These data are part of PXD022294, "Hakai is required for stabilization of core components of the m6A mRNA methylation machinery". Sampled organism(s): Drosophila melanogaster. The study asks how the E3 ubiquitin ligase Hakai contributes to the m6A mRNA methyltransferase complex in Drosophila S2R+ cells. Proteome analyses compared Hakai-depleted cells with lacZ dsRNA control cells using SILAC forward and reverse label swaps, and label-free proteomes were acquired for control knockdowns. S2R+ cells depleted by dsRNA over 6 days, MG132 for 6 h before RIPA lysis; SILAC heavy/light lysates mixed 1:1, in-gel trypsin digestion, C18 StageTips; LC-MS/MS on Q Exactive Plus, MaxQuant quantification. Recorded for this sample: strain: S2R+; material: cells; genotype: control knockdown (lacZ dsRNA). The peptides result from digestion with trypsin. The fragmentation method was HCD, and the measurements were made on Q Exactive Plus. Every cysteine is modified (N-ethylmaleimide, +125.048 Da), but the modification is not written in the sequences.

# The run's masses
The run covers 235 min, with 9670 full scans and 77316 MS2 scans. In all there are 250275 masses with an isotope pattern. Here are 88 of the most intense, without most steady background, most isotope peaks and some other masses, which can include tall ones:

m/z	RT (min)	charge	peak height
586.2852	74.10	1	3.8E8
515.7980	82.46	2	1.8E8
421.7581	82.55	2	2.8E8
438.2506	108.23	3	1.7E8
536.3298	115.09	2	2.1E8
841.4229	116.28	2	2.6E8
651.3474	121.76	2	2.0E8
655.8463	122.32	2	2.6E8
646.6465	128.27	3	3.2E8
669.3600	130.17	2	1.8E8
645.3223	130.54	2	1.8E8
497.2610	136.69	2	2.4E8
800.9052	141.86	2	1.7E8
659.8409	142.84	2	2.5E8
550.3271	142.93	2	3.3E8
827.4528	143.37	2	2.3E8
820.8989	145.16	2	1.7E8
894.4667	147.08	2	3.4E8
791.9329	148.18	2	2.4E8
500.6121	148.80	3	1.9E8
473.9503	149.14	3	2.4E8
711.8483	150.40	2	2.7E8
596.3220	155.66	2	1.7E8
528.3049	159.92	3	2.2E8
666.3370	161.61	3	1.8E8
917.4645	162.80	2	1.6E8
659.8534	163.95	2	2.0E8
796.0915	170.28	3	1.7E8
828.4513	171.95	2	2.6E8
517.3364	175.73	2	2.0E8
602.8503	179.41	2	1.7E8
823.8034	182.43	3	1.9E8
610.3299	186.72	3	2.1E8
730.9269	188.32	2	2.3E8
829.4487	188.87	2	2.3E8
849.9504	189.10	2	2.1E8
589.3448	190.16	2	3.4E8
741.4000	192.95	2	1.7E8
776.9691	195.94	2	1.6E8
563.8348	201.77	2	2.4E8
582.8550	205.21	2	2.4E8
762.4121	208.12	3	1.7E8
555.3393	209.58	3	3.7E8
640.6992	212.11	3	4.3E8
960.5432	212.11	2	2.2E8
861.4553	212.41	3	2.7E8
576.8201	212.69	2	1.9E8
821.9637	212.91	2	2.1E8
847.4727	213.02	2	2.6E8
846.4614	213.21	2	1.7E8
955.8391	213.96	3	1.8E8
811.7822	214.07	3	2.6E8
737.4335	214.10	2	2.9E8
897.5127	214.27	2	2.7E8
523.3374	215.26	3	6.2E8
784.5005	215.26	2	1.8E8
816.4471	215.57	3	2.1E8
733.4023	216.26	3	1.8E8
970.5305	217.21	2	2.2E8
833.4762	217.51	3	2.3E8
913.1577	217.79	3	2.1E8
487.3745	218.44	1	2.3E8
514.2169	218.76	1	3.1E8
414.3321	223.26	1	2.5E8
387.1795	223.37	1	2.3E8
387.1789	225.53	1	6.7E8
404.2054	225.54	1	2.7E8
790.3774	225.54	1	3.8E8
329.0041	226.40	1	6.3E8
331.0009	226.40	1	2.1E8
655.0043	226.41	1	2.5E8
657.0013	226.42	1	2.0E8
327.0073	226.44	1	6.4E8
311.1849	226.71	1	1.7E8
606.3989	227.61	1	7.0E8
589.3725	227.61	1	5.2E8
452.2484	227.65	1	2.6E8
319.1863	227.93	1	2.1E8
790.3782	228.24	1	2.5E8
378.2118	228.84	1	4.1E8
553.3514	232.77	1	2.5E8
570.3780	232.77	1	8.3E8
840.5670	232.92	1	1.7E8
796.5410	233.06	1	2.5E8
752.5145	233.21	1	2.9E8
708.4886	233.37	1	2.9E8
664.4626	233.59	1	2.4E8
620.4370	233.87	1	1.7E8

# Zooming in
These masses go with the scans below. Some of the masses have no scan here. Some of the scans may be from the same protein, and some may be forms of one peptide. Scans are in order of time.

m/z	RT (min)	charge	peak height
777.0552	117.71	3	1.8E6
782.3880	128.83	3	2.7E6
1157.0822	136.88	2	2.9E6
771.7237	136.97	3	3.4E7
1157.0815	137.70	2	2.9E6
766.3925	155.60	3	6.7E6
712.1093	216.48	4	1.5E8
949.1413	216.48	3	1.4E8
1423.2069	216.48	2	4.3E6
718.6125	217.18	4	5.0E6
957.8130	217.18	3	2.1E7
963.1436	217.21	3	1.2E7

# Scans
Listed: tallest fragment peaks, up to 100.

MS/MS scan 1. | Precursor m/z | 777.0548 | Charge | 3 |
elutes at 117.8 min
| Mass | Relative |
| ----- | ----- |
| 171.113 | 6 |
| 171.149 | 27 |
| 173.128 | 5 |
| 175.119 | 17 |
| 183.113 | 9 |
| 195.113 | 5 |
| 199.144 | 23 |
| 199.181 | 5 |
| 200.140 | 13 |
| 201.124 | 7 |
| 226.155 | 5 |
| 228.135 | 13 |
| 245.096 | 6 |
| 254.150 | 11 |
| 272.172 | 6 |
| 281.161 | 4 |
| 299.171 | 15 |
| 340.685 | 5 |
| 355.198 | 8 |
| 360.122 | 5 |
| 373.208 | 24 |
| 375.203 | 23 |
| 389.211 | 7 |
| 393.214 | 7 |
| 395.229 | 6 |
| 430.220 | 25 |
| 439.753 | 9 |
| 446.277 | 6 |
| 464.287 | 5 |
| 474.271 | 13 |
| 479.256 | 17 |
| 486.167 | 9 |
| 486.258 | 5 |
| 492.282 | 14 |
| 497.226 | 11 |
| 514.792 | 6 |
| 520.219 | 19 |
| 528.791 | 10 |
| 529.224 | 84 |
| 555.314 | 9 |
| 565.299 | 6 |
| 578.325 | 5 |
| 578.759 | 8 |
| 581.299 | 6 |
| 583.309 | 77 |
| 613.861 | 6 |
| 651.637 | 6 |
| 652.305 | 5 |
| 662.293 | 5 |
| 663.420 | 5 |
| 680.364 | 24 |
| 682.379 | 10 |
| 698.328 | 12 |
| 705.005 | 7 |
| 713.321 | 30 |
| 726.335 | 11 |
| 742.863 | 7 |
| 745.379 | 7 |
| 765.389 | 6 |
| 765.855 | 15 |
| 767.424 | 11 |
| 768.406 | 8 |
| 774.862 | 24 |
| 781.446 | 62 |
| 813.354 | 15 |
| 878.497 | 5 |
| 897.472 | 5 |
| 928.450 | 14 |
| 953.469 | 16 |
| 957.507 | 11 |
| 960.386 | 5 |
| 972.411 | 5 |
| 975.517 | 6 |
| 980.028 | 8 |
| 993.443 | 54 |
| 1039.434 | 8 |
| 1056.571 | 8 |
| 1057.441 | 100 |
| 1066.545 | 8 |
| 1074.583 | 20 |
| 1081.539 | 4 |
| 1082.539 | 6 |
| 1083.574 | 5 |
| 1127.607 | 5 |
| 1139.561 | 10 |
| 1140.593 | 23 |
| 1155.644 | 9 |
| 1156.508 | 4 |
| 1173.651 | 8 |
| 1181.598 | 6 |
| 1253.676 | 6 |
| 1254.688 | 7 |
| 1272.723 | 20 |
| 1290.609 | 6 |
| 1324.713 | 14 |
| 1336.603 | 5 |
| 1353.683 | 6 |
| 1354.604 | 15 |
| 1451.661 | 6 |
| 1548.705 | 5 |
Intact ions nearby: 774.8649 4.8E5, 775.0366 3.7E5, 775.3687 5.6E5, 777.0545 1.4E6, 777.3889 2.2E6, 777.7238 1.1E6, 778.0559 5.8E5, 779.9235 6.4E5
Annotated peaks:
175.119: y1 +R
698.328: y5
813.354: y6 +D
960.386: y7 +M(+15.99)
1057.441: y8 +P
529.224: y8++
1156.508: y9 +V
578.759: y9++
1354.604: y11 +PT
1451.661: y12 +P
726.335: y12++
1548.705: y13 +P
774.862: y13++
199.144: b2 +VV
682.379: b6
781.446: b7 +V
878.497: b8 +P
439.753: b8++
1173.651: b11 +PPT
1272.723: b12 +V
430.220: y3-H2O
993.443: y8-CH4SO
1039.434: y8-H2O
497.226: y8-CH4SO++
520.219: y8-H2O++
1290.609: y11-CH4SO
1336.603: y11-H2O
742.863: y13-CH4SO++
765.855: y13-H2O++
1155.644: b11-H2O
578.325: b11-H2O++
171.149: a2
173.128: internal-TV-CO
183.113: internal-TV-H2O
195.113: internal-PP
201.124: internal-TV
226.155: internal-PK
245.096: internal-PM(+15.99)
355.198: internal-PKE
360.122: internal-PM(+15.99)D
393.214: internal-PPPT
395.229: internal-PPTV
486.258: internal-KEEV
492.282: internal-PPPTV
583.309: internal-PKEEV
680.364: internal-PKEEVP
Sequences that fit:
1) VVPKEEVPPPTVPM(+15.99)DYSW(+15.99)AR (prob. 0.70)
2) something unlisted (prob. 0.30)

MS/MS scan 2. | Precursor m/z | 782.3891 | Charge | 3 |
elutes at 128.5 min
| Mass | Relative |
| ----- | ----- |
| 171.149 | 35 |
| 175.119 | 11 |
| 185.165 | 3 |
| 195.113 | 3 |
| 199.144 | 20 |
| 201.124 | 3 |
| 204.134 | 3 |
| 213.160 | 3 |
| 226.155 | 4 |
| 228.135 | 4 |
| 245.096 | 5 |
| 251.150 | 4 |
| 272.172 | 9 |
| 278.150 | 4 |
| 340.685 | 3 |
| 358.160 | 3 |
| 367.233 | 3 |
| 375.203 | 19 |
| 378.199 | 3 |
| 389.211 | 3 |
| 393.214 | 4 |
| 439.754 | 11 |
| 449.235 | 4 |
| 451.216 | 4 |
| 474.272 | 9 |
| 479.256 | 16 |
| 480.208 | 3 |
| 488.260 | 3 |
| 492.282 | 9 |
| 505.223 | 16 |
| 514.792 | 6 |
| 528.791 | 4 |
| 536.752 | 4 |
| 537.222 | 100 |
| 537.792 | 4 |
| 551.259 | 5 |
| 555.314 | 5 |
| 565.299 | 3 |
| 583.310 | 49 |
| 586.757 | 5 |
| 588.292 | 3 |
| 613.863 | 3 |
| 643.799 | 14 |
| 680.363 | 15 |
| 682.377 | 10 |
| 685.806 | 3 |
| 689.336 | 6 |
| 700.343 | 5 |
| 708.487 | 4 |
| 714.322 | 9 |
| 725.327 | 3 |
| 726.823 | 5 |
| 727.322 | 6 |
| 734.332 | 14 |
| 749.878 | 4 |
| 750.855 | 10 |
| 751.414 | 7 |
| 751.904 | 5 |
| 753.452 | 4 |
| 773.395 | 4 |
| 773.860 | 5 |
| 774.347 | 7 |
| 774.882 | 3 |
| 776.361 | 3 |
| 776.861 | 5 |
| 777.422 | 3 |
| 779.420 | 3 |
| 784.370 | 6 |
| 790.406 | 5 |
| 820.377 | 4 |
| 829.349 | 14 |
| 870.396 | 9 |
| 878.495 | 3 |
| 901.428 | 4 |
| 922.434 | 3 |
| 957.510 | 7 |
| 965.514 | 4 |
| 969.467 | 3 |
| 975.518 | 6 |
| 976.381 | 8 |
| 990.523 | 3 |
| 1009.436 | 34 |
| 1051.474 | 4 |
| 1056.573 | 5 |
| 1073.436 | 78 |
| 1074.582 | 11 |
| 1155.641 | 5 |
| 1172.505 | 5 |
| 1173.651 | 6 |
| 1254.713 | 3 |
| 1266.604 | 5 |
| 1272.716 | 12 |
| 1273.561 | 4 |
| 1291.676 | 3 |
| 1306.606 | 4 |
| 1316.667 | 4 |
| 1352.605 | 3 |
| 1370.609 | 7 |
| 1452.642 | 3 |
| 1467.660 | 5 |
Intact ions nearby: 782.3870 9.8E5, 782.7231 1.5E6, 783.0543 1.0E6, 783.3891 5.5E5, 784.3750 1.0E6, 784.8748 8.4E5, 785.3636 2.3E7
Annotated peaks:
175.119: y1 +R
551.259: y4 +SW(+31.99)A
714.322: y5 +Y
829.349: y6 +D
976.381: y7 +M(+15.99)
1073.436: y8 +P
537.222: y8++
1172.505: y9 +V
586.757: y9++
1273.561: y10 +T
1370.609: y11 +P
685.806: y11++
1467.660: y12 +P
734.332: y12++
199.144: b2 +VV
682.377: b6
878.495: b8 +VP
439.754: b8++
1173.651: b11 +PPT
1272.716: b12 +V
1009.436: y8-CH4SO
505.223: y8-CH4SO++
1306.606: y11-CH4SO
1352.605: y11-H2O
725.327: y12-H2O++
773.860: y13-H2O++
774.347: y13-NH3++
204.134: b4-NH3++
1155.641: b11-H2O
1254.713: b12-H2O
171.149: a2
195.113: internal-PP
201.124: internal-TV
226.155: internal-PK
245.096: internal-PM(+15.99)
358.160: internal-EEV
393.214: internal-PPPT
492.282: internal-PPPTV
583.310: internal-PKEEV
680.363: internal-PKEEVP
Sequences that fit:
1) VVPKEEVPPPTVPM(+15.99)DYSW(+31.99)AR (prob. 0.80)
2) something unlisted (prob. 0.20)

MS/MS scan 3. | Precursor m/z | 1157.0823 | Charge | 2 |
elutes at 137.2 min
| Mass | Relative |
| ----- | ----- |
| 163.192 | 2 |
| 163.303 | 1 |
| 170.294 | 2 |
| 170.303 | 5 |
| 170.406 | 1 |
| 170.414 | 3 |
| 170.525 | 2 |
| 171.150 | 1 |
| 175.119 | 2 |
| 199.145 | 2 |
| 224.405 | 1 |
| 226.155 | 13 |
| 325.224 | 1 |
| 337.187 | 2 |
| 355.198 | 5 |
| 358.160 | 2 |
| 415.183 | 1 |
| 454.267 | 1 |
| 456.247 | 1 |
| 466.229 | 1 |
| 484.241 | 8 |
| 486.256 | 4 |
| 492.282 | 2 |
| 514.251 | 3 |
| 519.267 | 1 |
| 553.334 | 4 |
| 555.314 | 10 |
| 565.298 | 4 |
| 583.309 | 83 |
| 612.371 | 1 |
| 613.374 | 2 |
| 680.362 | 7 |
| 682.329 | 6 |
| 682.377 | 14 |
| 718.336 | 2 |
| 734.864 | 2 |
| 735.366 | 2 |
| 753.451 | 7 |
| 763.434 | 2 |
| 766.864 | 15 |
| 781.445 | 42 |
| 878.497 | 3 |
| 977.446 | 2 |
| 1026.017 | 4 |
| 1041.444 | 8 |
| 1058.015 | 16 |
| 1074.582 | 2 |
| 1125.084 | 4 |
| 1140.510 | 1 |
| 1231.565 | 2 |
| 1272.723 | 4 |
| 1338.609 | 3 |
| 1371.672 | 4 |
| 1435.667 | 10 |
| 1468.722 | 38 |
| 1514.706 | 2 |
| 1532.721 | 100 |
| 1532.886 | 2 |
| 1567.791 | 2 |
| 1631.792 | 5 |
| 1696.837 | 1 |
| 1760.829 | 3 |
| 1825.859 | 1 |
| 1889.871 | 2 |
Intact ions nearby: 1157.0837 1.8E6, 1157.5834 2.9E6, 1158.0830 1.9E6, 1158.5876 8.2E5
Annotated peaks:
175.119: y1 +R
519.267: y4 +SWA
682.329: y5 +Y
1041.444: y8 +PM(+15.99)D
1140.510: y9 +V
1338.609: y11 +PT
1435.667: y12 +P
718.336: y12++
1532.721: y13 +P
766.864: y13++
1631.792: y14 +V
1760.829: y15 +E
1889.871: y16 +E
1058.015: y18++ +PK
199.145: b2 +VV
553.334: b5 +PKE
682.377: b6 +E
781.445: b7 +V
878.497: b8 +P
1272.723: b12
977.446: y8-CH4SO
1371.672: y12-CH4SO
1468.722: y13-CH4SO
1514.706: y13-H2O
734.864: y13-CH4SO++
1567.791: y14-CH4SO
1696.837: y15-CH4SO
1026.017: y18-CH4SO++
763.434: b7-H2O
171.150: a2
753.451: a7
1125.084: p-CH4SO++
226.155: internal-PK
325.224: internal-VPK
337.187: internal-PKE-H2O
355.198: internal-PKE
358.160: internal-EEV
454.267: internal-VPKE
484.241: internal-PKEE
486.256: internal-KEEV
492.282: internal-PPPTV
583.309: internal-PKEEV
680.362: internal-PKEEVP
735.366: y13-CH4SO++ 13C
Sequences that fit:
1) VVPKEEVPPPTVPM(+15.99)DYSWAR (prob. 0.99)

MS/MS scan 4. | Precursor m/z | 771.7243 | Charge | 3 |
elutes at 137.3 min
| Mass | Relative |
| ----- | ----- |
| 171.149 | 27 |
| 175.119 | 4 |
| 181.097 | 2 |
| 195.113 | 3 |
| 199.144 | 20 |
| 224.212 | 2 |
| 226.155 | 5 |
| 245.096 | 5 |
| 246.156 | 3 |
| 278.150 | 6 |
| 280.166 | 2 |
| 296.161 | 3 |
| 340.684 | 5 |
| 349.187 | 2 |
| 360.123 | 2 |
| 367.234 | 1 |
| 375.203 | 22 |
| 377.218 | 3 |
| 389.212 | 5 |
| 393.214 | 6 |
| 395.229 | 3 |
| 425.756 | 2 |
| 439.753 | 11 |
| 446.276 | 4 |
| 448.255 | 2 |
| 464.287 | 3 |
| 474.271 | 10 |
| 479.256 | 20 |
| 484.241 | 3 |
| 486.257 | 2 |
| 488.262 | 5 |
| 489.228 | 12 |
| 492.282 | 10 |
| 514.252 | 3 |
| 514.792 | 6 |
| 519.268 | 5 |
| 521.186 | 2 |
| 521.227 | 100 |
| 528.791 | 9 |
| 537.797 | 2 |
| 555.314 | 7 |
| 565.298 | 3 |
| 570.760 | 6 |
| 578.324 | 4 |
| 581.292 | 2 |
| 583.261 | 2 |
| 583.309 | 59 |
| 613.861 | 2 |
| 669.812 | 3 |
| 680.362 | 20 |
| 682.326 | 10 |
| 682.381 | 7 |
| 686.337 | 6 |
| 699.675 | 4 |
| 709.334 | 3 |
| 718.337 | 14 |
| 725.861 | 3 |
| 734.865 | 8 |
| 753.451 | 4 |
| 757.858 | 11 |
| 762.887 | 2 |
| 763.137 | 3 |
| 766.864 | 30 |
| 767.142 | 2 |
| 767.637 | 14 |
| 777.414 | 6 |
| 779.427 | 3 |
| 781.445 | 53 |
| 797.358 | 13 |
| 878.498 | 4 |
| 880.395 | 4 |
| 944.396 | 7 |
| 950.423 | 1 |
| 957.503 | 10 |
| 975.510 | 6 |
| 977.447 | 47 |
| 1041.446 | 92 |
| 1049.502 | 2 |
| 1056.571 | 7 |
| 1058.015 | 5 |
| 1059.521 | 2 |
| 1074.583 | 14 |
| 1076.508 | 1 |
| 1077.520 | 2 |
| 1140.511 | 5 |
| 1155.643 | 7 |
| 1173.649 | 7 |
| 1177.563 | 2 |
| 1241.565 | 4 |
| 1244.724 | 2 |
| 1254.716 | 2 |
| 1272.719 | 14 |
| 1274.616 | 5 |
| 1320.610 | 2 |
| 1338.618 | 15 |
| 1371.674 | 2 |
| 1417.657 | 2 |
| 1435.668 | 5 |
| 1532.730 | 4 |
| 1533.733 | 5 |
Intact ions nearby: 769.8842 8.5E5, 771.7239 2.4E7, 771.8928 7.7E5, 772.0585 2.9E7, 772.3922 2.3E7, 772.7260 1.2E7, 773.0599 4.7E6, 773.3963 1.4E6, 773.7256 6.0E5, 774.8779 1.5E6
The same neutral mass as scan 3, at another charge and at about the same time. Recurring here: scan 3's y8, y9, y11, y12, y12++, y13, y13++ and y18++.
Annotated peaks:
175.119: y1 +R
246.156: y2 +A
519.268: y4 +SW
682.326: y5 +Y
797.358: y6 +D
944.396: y7 +M(+15.99)
1041.446: y8 +P
521.227: y8++
1140.511: y9 +V
570.760: y9++
1241.565: y10 +T
1338.618: y11 +P
669.812: y11++
1435.668: y12 +P
718.337: y12++
1532.730: y13 +P
766.864: y13++
1058.015: y18++
199.144: b2 +VV
682.381: b6
781.445: b7 +V
878.498: b8 +P
439.753: b8++
1173.649: b11 +PPT
1272.719: b12 +V
880.395: y7-CH4SO
977.447: y8-CH4SO
489.228: y8-CH4SO++
1177.563: y10-CH4SO
1274.616: y11-CH4SO
1320.610: y11-H2O
1371.674: y12-CH4SO
1417.657: y12-H2O
686.337: y12-CH4SO++
709.334: y12-H2O++
734.865: y13-CH4SO++
757.858: y13-H2O++
1049.502: y18-NH3++
1155.643: b11-H2O
578.324: b11-H2O++
1254.716: b12-H2O
171.149: a2
753.451: a7
1244.724: a12
195.113: internal-PP
226.155: internal-PK
245.096: internal-PM(+15.99)
278.150: internal-PPT-H2O
296.161: internal-PPT
360.123: internal-PM(+15.99)D
393.214: internal-PPPT
395.229: internal-PPTV
484.241: internal-PKEE
486.257: internal-KEEV
492.282: internal-PPPTV
583.309: internal-PKEEV
680.362: internal-PKEEVP
1533.733: y13 13C
Sequences that fit:
1) VVPKEEVPPPTVPM(+15.99)DYSWAR (prob. 0.99)

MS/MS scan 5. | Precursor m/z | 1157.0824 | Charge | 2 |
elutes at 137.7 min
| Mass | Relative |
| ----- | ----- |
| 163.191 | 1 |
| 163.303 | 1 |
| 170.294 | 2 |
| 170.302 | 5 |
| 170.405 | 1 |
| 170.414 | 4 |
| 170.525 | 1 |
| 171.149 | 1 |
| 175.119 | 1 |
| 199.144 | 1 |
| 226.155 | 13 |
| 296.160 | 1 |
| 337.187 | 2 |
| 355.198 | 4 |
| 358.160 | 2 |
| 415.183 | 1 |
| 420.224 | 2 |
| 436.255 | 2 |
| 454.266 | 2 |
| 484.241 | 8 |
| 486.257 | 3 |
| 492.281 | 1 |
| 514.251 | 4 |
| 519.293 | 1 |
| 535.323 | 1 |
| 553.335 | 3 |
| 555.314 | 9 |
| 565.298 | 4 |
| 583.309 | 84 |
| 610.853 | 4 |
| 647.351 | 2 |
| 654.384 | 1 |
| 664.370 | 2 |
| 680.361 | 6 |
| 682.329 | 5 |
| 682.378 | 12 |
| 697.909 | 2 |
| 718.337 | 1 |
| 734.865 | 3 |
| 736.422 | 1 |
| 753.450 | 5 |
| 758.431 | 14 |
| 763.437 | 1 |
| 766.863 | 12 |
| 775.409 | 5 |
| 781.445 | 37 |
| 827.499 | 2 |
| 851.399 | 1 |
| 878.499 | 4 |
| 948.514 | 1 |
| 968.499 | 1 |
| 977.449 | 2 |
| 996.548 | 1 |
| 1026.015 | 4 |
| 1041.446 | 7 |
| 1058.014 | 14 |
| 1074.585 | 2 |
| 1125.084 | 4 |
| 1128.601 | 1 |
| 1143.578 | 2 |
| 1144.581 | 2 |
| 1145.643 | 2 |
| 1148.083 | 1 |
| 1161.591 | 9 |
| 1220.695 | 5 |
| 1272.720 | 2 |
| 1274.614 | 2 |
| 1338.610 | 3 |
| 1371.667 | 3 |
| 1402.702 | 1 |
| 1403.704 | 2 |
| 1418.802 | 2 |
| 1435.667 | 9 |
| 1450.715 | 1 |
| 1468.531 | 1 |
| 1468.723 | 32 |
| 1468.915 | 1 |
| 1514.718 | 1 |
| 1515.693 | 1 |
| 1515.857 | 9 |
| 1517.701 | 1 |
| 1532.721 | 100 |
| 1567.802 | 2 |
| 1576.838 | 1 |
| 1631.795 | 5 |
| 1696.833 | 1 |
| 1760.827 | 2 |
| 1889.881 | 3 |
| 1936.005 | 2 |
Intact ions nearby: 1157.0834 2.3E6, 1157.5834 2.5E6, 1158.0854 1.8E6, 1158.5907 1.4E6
The same precursor as scan 3 and at about the same time. Shared peaks include scan 3's y12, y12++, y13, y13++, y14, y15, y16 and y18++.
Annotated peaks:
175.119: y1 +R
682.329: y5
1041.446: y8 +PM(+15.99)D
1338.610: y11 +PTV
1435.667: y12 +P
718.337: y12++
1532.721: y13 +P
766.863: y13++
1631.795: y14 +V
1760.827: y15 +E
1889.881: y16 +E
1058.014: y18++ +PK
199.144: b2 +VV
553.335: b5 +PKE
682.378: b6 +E
781.445: b7 +V
878.499: b8 +P
1272.720: b12
977.449: y8-CH4SO
1274.614: y11-CH4SO
1371.667: y12-CH4SO
1468.723: y13-CH4SO
1514.718: y13-H2O
1515.693: y13-NH3
734.865: y13-CH4SO++
1696.833: y15-CH4SO
1026.015: y18-CH4SO++
535.323: b5-H2O
664.370: b6-H2O
763.437: b7-H2O
171.149: a2
654.384: a6
753.450: a7
1125.084: p-CH4SO++
1148.083: p-H2O++
226.155: internal-PK
296.160: internal-PPT
337.187: internal-PKE-H2O
355.198: internal-PKE
358.160: internal-EEV
454.266: internal-VPKE
484.241: internal-PKEE
486.257: internal-KEEV
492.281: internal-PPPTV
583.309: internal-PKEEV
680.361: internal-PKEEVP
Sequences that fit:
1) VVPKEEVPPPTVPM(+15.99)DYSWAR (prob. 0.99)

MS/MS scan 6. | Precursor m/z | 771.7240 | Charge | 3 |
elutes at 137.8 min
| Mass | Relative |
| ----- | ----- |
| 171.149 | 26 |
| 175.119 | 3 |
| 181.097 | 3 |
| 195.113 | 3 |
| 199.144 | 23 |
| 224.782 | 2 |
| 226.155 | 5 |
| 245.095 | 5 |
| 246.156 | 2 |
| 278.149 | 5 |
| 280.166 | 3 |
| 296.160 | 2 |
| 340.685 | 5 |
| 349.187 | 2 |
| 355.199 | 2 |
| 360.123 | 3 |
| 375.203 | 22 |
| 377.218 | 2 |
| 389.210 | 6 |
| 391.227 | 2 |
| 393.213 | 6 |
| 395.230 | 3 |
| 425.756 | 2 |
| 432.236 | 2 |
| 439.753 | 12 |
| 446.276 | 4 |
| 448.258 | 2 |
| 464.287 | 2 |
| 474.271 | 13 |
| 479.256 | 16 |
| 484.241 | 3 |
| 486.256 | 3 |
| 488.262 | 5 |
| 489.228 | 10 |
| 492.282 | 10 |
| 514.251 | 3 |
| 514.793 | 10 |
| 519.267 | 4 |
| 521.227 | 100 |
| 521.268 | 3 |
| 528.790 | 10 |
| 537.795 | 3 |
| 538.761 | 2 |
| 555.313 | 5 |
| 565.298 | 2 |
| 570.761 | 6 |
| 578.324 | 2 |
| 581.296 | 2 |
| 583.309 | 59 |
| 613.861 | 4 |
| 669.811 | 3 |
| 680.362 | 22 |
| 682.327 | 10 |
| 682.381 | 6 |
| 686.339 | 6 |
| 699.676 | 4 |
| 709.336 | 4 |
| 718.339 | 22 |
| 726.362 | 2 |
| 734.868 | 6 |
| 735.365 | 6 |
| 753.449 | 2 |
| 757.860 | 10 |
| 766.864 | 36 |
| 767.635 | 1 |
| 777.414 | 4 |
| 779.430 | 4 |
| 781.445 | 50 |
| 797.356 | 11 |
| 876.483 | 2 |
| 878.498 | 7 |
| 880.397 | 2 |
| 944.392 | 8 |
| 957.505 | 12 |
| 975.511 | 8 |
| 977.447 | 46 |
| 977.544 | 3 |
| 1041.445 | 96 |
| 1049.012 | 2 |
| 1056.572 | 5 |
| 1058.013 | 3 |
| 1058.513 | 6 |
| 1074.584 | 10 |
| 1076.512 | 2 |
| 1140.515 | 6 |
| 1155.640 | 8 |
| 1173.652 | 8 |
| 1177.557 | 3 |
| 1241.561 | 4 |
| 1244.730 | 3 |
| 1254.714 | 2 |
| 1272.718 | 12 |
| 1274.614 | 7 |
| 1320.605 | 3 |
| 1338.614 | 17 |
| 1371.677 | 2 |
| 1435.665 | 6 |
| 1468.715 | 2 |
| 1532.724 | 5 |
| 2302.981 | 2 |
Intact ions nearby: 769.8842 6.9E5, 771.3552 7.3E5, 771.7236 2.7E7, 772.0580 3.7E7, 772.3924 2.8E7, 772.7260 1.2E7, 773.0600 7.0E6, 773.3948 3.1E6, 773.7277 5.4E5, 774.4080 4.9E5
The same neutral mass as scan 5, at another charge and at about the same time. Recurring here: that scan's y5, y8, y11, y12, y12++, y13, y13++ and y18++.
Annotated peaks:
175.119: y1 +R
246.156: y2 +A
432.236: y3 +W
519.267: y4 +S
682.327: y5 +Y
797.356: y6 +D
944.392: y7 +M(+15.99)
1041.445: y8 +P
521.227: y8++
1140.515: y9 +V
570.761: y9++
1241.561: y10 +T
1338.614: y11 +P
669.811: y11++
1435.665: y12 +P
718.339: y12++
1532.724: y13 +P
766.864: y13++
1058.013: y18++
199.144: b2 +VV
682.381: b6
781.445: b7 +V
391.227: b7++
878.498: b8 +P
439.753: b8++
1173.652: b11 +PPT
1272.718: b12 +V
880.397: y7-CH4SO
977.447: y8-CH4SO
489.228: y8-CH4SO++
1076.512: y9-CH4SO
538.761: y9-CH4SO++
1177.557: y10-CH4SO
1274.614: y11-CH4SO
1320.605: y11-H2O
1371.677: y12-CH4SO
686.339: y12-CH4SO++
709.336: y12-H2O++
1468.715: y13-CH4SO
734.868: y13-CH4SO++
757.860: y13-H2O++
1049.012: y18-H2O++
1155.640: b11-H2O
578.324: b11-H2O++
1254.714: b12-H2O
171.149: a2
753.449: a7
1244.730: a12
195.113: internal-PP
226.155: internal-PK
245.095: internal-PM(+15.99)
278.149: internal-PPT-H2O
296.160: internal-PPT
355.199: internal-PKE
360.123: internal-PM(+15.99)D
393.213: internal-PPPT
395.230: internal-PPTV
484.241: internal-PKEE
486.256: internal-KEEV
492.282: internal-PPPTV
583.309: internal-PKEEV
680.362: internal-PKEEVP
735.365: y13-CH4SO++ 13C
1058.513: y18++ 13C
Sequences that fit:
1) VVPKEEVPPPTVPM(+15.99)DYSWAR (prob. 0.99)

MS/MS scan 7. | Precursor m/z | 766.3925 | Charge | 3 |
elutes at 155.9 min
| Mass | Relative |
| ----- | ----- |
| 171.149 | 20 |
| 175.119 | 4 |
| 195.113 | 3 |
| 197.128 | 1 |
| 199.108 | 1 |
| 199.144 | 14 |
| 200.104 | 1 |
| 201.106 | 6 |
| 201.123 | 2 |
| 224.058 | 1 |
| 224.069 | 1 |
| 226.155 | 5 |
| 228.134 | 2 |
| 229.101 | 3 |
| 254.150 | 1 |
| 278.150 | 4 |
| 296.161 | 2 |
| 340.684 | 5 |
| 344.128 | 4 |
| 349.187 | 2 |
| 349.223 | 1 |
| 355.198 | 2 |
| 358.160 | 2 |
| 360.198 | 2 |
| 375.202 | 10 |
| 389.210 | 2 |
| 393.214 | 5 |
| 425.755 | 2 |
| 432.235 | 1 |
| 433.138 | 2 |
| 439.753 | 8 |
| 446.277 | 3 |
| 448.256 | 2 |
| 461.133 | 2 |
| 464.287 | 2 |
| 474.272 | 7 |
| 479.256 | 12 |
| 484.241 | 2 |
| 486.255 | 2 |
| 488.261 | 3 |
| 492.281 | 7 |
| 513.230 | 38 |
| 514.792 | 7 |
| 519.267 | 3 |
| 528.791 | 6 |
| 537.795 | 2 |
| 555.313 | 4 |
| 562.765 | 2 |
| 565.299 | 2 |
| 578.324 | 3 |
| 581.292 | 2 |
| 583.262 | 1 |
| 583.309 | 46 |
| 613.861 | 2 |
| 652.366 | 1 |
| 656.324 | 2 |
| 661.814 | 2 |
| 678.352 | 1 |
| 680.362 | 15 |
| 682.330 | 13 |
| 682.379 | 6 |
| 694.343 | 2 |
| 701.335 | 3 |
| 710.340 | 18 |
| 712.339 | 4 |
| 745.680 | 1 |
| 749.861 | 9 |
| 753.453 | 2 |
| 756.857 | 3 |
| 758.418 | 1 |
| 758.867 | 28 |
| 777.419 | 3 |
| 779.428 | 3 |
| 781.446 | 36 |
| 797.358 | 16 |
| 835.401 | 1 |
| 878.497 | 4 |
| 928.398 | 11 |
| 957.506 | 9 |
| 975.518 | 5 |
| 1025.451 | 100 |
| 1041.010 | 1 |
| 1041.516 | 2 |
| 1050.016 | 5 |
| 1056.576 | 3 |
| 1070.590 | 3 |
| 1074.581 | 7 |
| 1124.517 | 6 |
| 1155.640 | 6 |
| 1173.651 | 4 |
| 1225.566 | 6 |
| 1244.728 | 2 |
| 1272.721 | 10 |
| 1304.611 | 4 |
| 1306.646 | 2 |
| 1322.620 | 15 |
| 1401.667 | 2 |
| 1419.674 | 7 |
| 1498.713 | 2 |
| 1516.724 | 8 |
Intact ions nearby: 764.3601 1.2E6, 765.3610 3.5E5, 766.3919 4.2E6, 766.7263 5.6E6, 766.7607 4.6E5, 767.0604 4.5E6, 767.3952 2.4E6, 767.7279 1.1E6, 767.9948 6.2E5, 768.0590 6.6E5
Compared with scan 3, this peptide measures about 15.99 Da lighter. Shared peaks include scan 3's b2, b6, b7, b8, b12, y1, y4 and y5. Shifted by that mass, divided by the ion's charge: that scan's y8 to 1025.451, y9 to 1124.517, y11 to 1322.620, y12 to 1419.674, y12++ to 710.340.
Annotated peaks:
175.119: y1 +R
432.235: y3 +WA
519.267: y4 +S
682.330: y5 +Y
797.358: y6 +D
928.398: y7 +M
1025.451: y8 +P
513.230: y8++
1124.517: y9 +V
562.765: y9++
1225.566: y10 +T
1322.620: y11 +P
661.814: y11++
1419.674: y12 +P
710.340: y12++
1516.724: y13 +P
758.867: y13++
1050.016: y18++
199.144: b2 +VV
682.379: b6
781.446: b7 +V
878.497: b8 +P
439.753: b8++
1173.651: b11 +PPT
1272.721: b12 +V
1304.611: y11-H2O
1401.667: y12-H2O
701.335: y12-H2O++
1498.713: y13-H2O
749.861: y13-H2O++
1041.010: y18-H2O++
1155.640: b11-H2O
578.324: b11-H2O++
171.149: a2
753.453: a7
1244.728: a12
195.113: internal-PP
197.128: internal-VP
199.108: internal-PT
201.106: internal-PM-CO
201.123: internal-TV
226.155: internal-PK
229.101: internal-PM
278.150: internal-PPT-H2O
296.161: internal-PPT
344.128: internal-PMD
355.198: internal-PKE
358.160: internal-EEV
393.214: internal-PPPT
484.241: internal-PKEE
486.255: internal-KEEV
492.281: internal-PPPTV
583.309: internal-PKEEV
680.362: internal-PKEEVP
1041.516: y18-H2O++ 13C
Sequences that fit:
1) VVPKEEVPPPTVPMDYSWAR (prob. 0.99)

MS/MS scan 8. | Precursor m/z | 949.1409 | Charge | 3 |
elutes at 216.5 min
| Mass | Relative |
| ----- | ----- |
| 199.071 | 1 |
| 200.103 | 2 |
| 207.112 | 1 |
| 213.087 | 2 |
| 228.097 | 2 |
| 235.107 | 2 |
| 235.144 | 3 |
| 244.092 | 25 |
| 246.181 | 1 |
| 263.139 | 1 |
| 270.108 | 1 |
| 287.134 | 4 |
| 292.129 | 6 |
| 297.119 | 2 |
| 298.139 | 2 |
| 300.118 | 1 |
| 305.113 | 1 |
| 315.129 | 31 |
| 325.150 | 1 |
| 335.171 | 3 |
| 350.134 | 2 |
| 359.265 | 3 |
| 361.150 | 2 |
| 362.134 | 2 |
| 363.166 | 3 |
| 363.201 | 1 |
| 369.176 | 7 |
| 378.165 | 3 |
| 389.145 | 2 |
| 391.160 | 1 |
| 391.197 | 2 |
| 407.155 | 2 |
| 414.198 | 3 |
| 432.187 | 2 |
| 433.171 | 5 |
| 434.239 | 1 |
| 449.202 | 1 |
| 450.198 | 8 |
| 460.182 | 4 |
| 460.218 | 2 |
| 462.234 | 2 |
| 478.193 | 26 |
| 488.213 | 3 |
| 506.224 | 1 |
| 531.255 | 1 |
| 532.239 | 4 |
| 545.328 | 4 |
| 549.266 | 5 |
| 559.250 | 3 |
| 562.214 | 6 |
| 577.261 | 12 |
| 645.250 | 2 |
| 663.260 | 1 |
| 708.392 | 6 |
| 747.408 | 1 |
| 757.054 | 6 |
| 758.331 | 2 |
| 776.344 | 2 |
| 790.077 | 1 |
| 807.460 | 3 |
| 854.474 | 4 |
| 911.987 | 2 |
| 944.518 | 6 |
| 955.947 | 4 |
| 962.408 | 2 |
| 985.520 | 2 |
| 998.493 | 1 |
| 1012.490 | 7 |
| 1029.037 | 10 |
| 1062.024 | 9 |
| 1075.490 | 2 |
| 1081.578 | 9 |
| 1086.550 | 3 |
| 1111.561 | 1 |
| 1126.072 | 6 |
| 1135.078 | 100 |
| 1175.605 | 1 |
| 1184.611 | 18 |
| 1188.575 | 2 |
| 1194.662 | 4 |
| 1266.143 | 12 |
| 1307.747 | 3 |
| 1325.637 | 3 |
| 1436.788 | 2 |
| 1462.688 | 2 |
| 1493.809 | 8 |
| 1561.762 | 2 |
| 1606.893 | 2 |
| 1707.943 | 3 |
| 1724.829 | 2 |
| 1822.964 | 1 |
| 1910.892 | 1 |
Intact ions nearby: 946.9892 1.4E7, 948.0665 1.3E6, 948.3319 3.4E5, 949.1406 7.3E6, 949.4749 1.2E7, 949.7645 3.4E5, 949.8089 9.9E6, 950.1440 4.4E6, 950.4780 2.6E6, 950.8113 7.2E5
Annotated peaks:
246.181: y2 +VK
359.265: y3 +L
545.328: y5 +GE
708.392: y6 +Y
807.460: y7 +V
944.518: y8 +H
1081.578: y9 +H
1194.662: y10 +I
1307.747: y11 +L
1436.788: y12 +E
1493.809: y13 +G
747.408: y13++
1606.893: y14 +L
1707.943: y15 +T
854.474: y15++
1822.964: y16 +D
911.987: y16++
985.520: y17++ +F
1029.037: y18++ +S
1086.550: y19++ +D
1135.078: y20++ +P
1184.611: y21++ +V
1266.143: y22++ +Y
244.092: b3 +DAG
315.129: b4 +A
478.193: b5 +Y
577.261: b6 +V
1126.072: y20-H2O++
1175.605: y21-H2O++
297.119: b4-H2O
460.182: b5-H2O
559.250: b6-H2O
287.134: a4
450.198: a5
549.266: a6
200.103: internal-AGA
207.112: internal-AY-CO
213.087: internal-PD
235.107: internal-AY
235.144: internal-YV-CO
263.139: internal-YV
292.129: internal-GAY
300.118: internal-PDS
350.134: internal-DSF
363.166: internal-AGAY
391.197: internal-GAYV
449.202: internal-VYGE
562.214: internal-PDSFD
663.260: internal-PDSFDT
Sequences that fit:
1) DAGAYVPDSFDTLGELIHHVYGELVK (prob. 0.99)

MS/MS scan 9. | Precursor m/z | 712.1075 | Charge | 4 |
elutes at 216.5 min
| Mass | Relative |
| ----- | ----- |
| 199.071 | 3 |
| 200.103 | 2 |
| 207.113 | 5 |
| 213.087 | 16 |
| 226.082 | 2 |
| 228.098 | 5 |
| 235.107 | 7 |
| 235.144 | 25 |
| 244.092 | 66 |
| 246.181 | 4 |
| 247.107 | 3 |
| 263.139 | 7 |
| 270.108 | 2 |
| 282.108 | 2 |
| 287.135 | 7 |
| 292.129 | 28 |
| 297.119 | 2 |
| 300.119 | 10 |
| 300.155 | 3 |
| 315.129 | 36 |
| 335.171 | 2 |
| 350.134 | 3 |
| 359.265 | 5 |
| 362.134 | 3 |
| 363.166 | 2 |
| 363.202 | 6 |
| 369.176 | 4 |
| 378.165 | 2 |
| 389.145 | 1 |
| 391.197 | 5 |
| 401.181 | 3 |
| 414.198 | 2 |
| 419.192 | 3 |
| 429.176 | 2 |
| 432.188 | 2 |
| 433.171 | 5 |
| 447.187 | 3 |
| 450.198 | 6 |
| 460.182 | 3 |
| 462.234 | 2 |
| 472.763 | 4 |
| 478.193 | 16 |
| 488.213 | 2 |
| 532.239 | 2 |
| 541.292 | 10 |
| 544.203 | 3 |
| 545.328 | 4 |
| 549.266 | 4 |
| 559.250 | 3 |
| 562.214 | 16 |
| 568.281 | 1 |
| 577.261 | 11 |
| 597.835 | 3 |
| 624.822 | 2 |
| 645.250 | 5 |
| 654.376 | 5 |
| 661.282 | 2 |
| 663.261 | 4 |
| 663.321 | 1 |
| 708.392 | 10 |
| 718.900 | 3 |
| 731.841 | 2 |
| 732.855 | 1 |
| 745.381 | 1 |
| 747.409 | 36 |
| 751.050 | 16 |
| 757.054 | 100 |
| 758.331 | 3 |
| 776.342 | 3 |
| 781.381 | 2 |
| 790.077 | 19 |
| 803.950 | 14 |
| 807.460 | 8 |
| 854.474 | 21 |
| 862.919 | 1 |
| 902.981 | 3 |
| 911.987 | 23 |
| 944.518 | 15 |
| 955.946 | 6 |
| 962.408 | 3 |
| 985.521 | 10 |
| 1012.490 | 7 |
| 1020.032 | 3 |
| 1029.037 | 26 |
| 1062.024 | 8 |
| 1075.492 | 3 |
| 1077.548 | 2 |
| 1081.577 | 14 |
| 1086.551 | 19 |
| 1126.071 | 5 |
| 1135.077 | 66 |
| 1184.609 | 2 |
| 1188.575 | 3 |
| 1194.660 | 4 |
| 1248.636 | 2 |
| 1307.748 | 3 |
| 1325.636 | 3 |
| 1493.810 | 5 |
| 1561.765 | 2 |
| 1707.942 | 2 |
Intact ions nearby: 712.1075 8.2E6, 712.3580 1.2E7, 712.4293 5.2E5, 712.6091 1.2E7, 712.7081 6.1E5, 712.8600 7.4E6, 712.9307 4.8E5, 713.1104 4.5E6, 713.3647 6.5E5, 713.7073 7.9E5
Same neutral mass as scan 8, in a different charge state and at about the same time. Shared peaks include that scan's y15, y15++, y16++, y17++, y18++, y19++, y20++ and y21++.
Annotated peaks:
246.181: y2 +VK
359.265: y3 +L
545.328: y5 +GE
708.392: y6 +Y
807.460: y7 +V
944.518: y8 +H
472.763: y8++
1081.577: y9 +H
541.292: y9++
1194.660: y10 +I
597.835: y10++
1307.748: y11 +L
654.376: y11++
718.900: y12++ +E
1493.810: y13 +G
747.409: y13++
803.950: y14++ +L
1707.942: y15 +T
854.474: y15++
911.987: y16++ +D
985.521: y17++ +F
1029.037: y18++ +S
1086.551: y19++ +D
1135.077: y20++ +P
757.054: y20+++
1184.609: y21++ +V
790.077: y21+++
244.092: b3 +DAG
315.129: b4 +A
478.193: b5 +Y
577.261: b6 +V
902.981: y16-H2O++
1020.032: y18-H2O++
1077.548: y19-H2O++
1126.071: y20-H2O++
226.082: b3-H2O
297.119: b4-H2O
460.182: b5-H2O
559.250: b6-H2O
287.135: a4
450.198: a5
549.266: a6
200.103: internal-AGA
207.113: internal-AY-CO
213.087: internal-PD
235.107: internal-AY
235.144: internal-YV-CO
263.139: internal-YV
282.108: internal-PDS-H2O
292.129: internal-GAY
300.119: internal-PDS
300.155: internal-LGE
350.134: internal-DSF
363.166: internal-AGAY
391.197: internal-GAYV
447.187: internal-PDSF
562.214: internal-PDSFD
663.261: internal-PDSFDT
Sequences that fit:
1) DAGAYVPDSFDTLGELIHHVYGELVK (prob. 0.99)

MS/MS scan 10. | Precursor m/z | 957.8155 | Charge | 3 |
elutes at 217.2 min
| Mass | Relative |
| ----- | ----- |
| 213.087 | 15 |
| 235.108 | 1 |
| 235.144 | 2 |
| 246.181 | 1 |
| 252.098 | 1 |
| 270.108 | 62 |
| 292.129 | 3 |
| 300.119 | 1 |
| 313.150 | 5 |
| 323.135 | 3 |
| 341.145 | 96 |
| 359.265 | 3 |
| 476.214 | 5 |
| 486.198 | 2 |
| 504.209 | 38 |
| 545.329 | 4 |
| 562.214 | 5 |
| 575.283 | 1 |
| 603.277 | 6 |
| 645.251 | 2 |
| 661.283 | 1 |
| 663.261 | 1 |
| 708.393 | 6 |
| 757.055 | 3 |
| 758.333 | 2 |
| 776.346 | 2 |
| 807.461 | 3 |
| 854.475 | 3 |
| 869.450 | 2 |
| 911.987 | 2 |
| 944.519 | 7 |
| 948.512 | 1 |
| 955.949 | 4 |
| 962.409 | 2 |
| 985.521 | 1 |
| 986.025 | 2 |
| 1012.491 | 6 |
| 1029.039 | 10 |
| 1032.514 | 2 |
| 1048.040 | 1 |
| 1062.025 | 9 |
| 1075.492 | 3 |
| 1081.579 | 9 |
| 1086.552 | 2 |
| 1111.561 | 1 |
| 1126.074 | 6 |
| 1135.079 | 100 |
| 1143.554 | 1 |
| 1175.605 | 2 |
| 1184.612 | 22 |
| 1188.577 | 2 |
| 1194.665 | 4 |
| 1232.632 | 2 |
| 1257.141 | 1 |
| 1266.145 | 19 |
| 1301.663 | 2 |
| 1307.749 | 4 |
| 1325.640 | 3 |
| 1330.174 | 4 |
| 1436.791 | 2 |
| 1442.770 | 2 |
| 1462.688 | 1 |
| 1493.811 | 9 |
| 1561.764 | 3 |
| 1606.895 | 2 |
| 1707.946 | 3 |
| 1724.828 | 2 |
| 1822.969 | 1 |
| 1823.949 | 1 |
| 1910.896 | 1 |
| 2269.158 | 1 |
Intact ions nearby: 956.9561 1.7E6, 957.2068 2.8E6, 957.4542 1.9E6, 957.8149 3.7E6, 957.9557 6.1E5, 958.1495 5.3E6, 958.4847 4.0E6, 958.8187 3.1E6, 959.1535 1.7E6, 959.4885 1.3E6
Against scan 9, the neutral mass is about 26.02 Da heavier. The peaks in common include that scan's y15, y15++, y16++, y17++, y18++, y19++, y20++ and y21++. Shifted by that mass: that scan's b3 to 270.108, b4 to 341.145, b5 to 504.209, b6 to 603.277.
Annotated peaks:
246.181: y2 +VK
359.265: y3 +L
545.329: y5 +GE
708.393: y6 +Y
807.461: y7 +V
944.519: y8 +H
1081.579: y9 +H
1194.665: y10 +I
1307.749: y11 +L
1436.791: y12 +E
1493.811: y13 +G
1606.895: y14 +L
1707.946: y15 +T
854.475: y15++
1822.969: y16 +D
911.987: y16++
985.521: y17++ +F
1029.039: y18++ +S
1086.552: y19++ +D
2269.158: y20 +P
1135.079: y20++
1184.612: y21++ +V
1266.145: y22++ +Y
1301.663: y23++ +A
1330.174: y24++ +G
213.087: b2 +(+26.02)-DA
270.108: b3 +G
341.145: b4 +A
504.209: b5 +Y
603.277: b6 +V
1126.074: y20-H2O++
1175.605: y21-H2O++
1257.141: y22-H2O++
252.098: b3-H2O
323.135: b4-H2O
486.198: b5-H2O
313.150: a4
476.214: a5
575.283: a6
235.108: internal-AY
292.129: internal-GAY
300.119: internal-PDS
562.214: internal-PDSFD
663.261: internal-PDSFDT
986.025: y17++ 13C
Sequences that fit:
1) (+26.02)-DAGAYVPDSFDTLGELIHHVYGELVK (prob. 0.90)

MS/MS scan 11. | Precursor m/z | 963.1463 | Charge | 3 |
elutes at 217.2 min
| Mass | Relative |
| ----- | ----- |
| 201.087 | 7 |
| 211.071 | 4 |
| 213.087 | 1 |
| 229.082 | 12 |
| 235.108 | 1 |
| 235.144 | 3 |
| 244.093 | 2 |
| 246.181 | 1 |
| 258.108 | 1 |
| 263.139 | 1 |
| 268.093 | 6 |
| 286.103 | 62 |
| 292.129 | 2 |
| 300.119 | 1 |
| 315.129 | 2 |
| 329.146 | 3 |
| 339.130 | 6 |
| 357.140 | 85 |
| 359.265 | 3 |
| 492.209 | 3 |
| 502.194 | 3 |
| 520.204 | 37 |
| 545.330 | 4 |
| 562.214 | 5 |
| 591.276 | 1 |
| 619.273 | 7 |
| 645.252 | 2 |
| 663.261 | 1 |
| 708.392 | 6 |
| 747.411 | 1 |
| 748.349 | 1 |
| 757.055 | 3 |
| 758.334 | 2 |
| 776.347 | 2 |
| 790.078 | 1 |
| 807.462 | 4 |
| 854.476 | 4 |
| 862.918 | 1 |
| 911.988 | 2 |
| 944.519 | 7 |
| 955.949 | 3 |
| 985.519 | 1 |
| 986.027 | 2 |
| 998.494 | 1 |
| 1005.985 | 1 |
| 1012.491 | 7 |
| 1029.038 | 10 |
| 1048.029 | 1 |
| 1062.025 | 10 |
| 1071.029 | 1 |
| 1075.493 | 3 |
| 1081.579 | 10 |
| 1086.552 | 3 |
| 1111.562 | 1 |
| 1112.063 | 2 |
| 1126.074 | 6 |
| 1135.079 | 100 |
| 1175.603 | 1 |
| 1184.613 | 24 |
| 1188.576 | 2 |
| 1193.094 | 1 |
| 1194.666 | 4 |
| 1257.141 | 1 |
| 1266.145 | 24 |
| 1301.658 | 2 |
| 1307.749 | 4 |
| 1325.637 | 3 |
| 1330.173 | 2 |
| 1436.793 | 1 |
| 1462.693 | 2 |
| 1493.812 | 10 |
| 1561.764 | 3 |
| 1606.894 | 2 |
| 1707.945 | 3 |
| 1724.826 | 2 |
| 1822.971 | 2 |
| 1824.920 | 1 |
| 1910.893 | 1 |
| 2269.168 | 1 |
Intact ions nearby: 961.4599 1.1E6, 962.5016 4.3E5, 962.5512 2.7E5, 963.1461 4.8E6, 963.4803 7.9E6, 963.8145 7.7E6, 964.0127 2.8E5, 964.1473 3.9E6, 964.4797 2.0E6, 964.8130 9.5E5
Compared with scan 9, the neutral mass is about 42.02 Da heavier. Shared peaks include scan 9's y15, y15++, y16++, y17++, y18++, y19++, y20++ and y21++. Shifted by that mass: scan 9's b3 to 286.103, b4 to 357.140, b5 to 520.204, b6 to 619.273.
Annotated peaks:
246.181: y2 +VK
359.265: y3 +L
545.330: y5 +GE
708.392: y6 +Y
807.462: y7 +V
944.519: y8 +H
1081.579: y9 +H
1194.666: y10 +I
1307.749: y11 +L
1436.793: y12 +E
1493.812: y13 +G
747.411: y13++
1606.894: y14 +L
1707.945: y15 +T
854.476: y15++
1822.971: y16 +D
911.988: y16++
985.519: y17++ +F
1029.038: y18++ +S
1086.552: y19++ +D
2269.168: y20 +P
1135.079: y20++
1184.613: y21++ +V
1266.145: y22++ +Y
1301.658: y23++ +A
1330.173: y24++ +G
229.082: b2 +(+42.01)-DA
286.103: b3 +G
357.140: b4 +A
520.204: b5 +Y
619.273: b6 +V
1126.074: y20-H2O++
1175.603: y21-H2O++
1257.141: y22-H2O++
211.071: b2-H2O
268.093: b3-H2O
339.130: b4-H2O
502.194: b5-H2O
201.087: a2
258.108: a3
329.146: a4
492.209: a5
591.276: a6
213.087: internal-PD
235.108: internal-AY
235.144: internal-YV-CO
263.139: internal-YV
292.129: internal-GAY
300.119: internal-PDS
562.214: internal-PDSFD
663.261: internal-PDSFDT
986.027: y17++ 13C
Sequences that fit:
1) (+42.01)-DAGAYVPDSFDTLGELIHHVYGELVK (prob. 0.90)

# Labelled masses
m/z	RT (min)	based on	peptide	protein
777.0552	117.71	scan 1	VVPKEEVPPPTVPM(+15.99)DYSW(+15.99)AR (uncertain)	Acly, if the peptide is right
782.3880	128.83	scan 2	VVPKEEVPPPTVPM(+15.99)DYSW(+31.99)AR (uncertain)	Acly, if the peptide is right
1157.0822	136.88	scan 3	VVPKEEVPPPTVPM(+15.99)DYSWAR	Acly
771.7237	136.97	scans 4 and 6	VVPKEEVPPPTVPM(+15.99)DYSWAR	Acly
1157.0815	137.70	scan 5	VVPKEEVPPPTVPM(+15.99)DYSWAR	Acly
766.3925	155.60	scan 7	VVPKEEVPPPTVPMDYSWAR	Acly
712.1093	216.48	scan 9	DAGAYVPDSFDTLGELIHHVYGELVK	Acly
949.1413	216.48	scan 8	DAGAYVPDSFDTLGELIHHVYGELVK	Acly
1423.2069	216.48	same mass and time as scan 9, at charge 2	DAGAYVPDSFDTLGELIHHVYGELVK	Acly
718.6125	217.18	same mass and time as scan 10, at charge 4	(+26.02)-DAGAYVPDSFDTLGELIHHVYGELVK	Acly
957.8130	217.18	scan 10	(+26.02)-DAGAYVPDSFDTLGELIHHVYGELVK	Acly
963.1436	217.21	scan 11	(+42.01)-DAGAYVPDSFDTLGELIHHVYGELVK	Acly

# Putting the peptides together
- Scans 3, 4, 5, 6, 7, 8, 9, 10 and 11: 2 peptides of ATP-citrate synthase (Acly, Q7KN85). These scans cover residues 793-818 and 822-841 of its 1112 residues. Scans 1 and 2 may belong here too.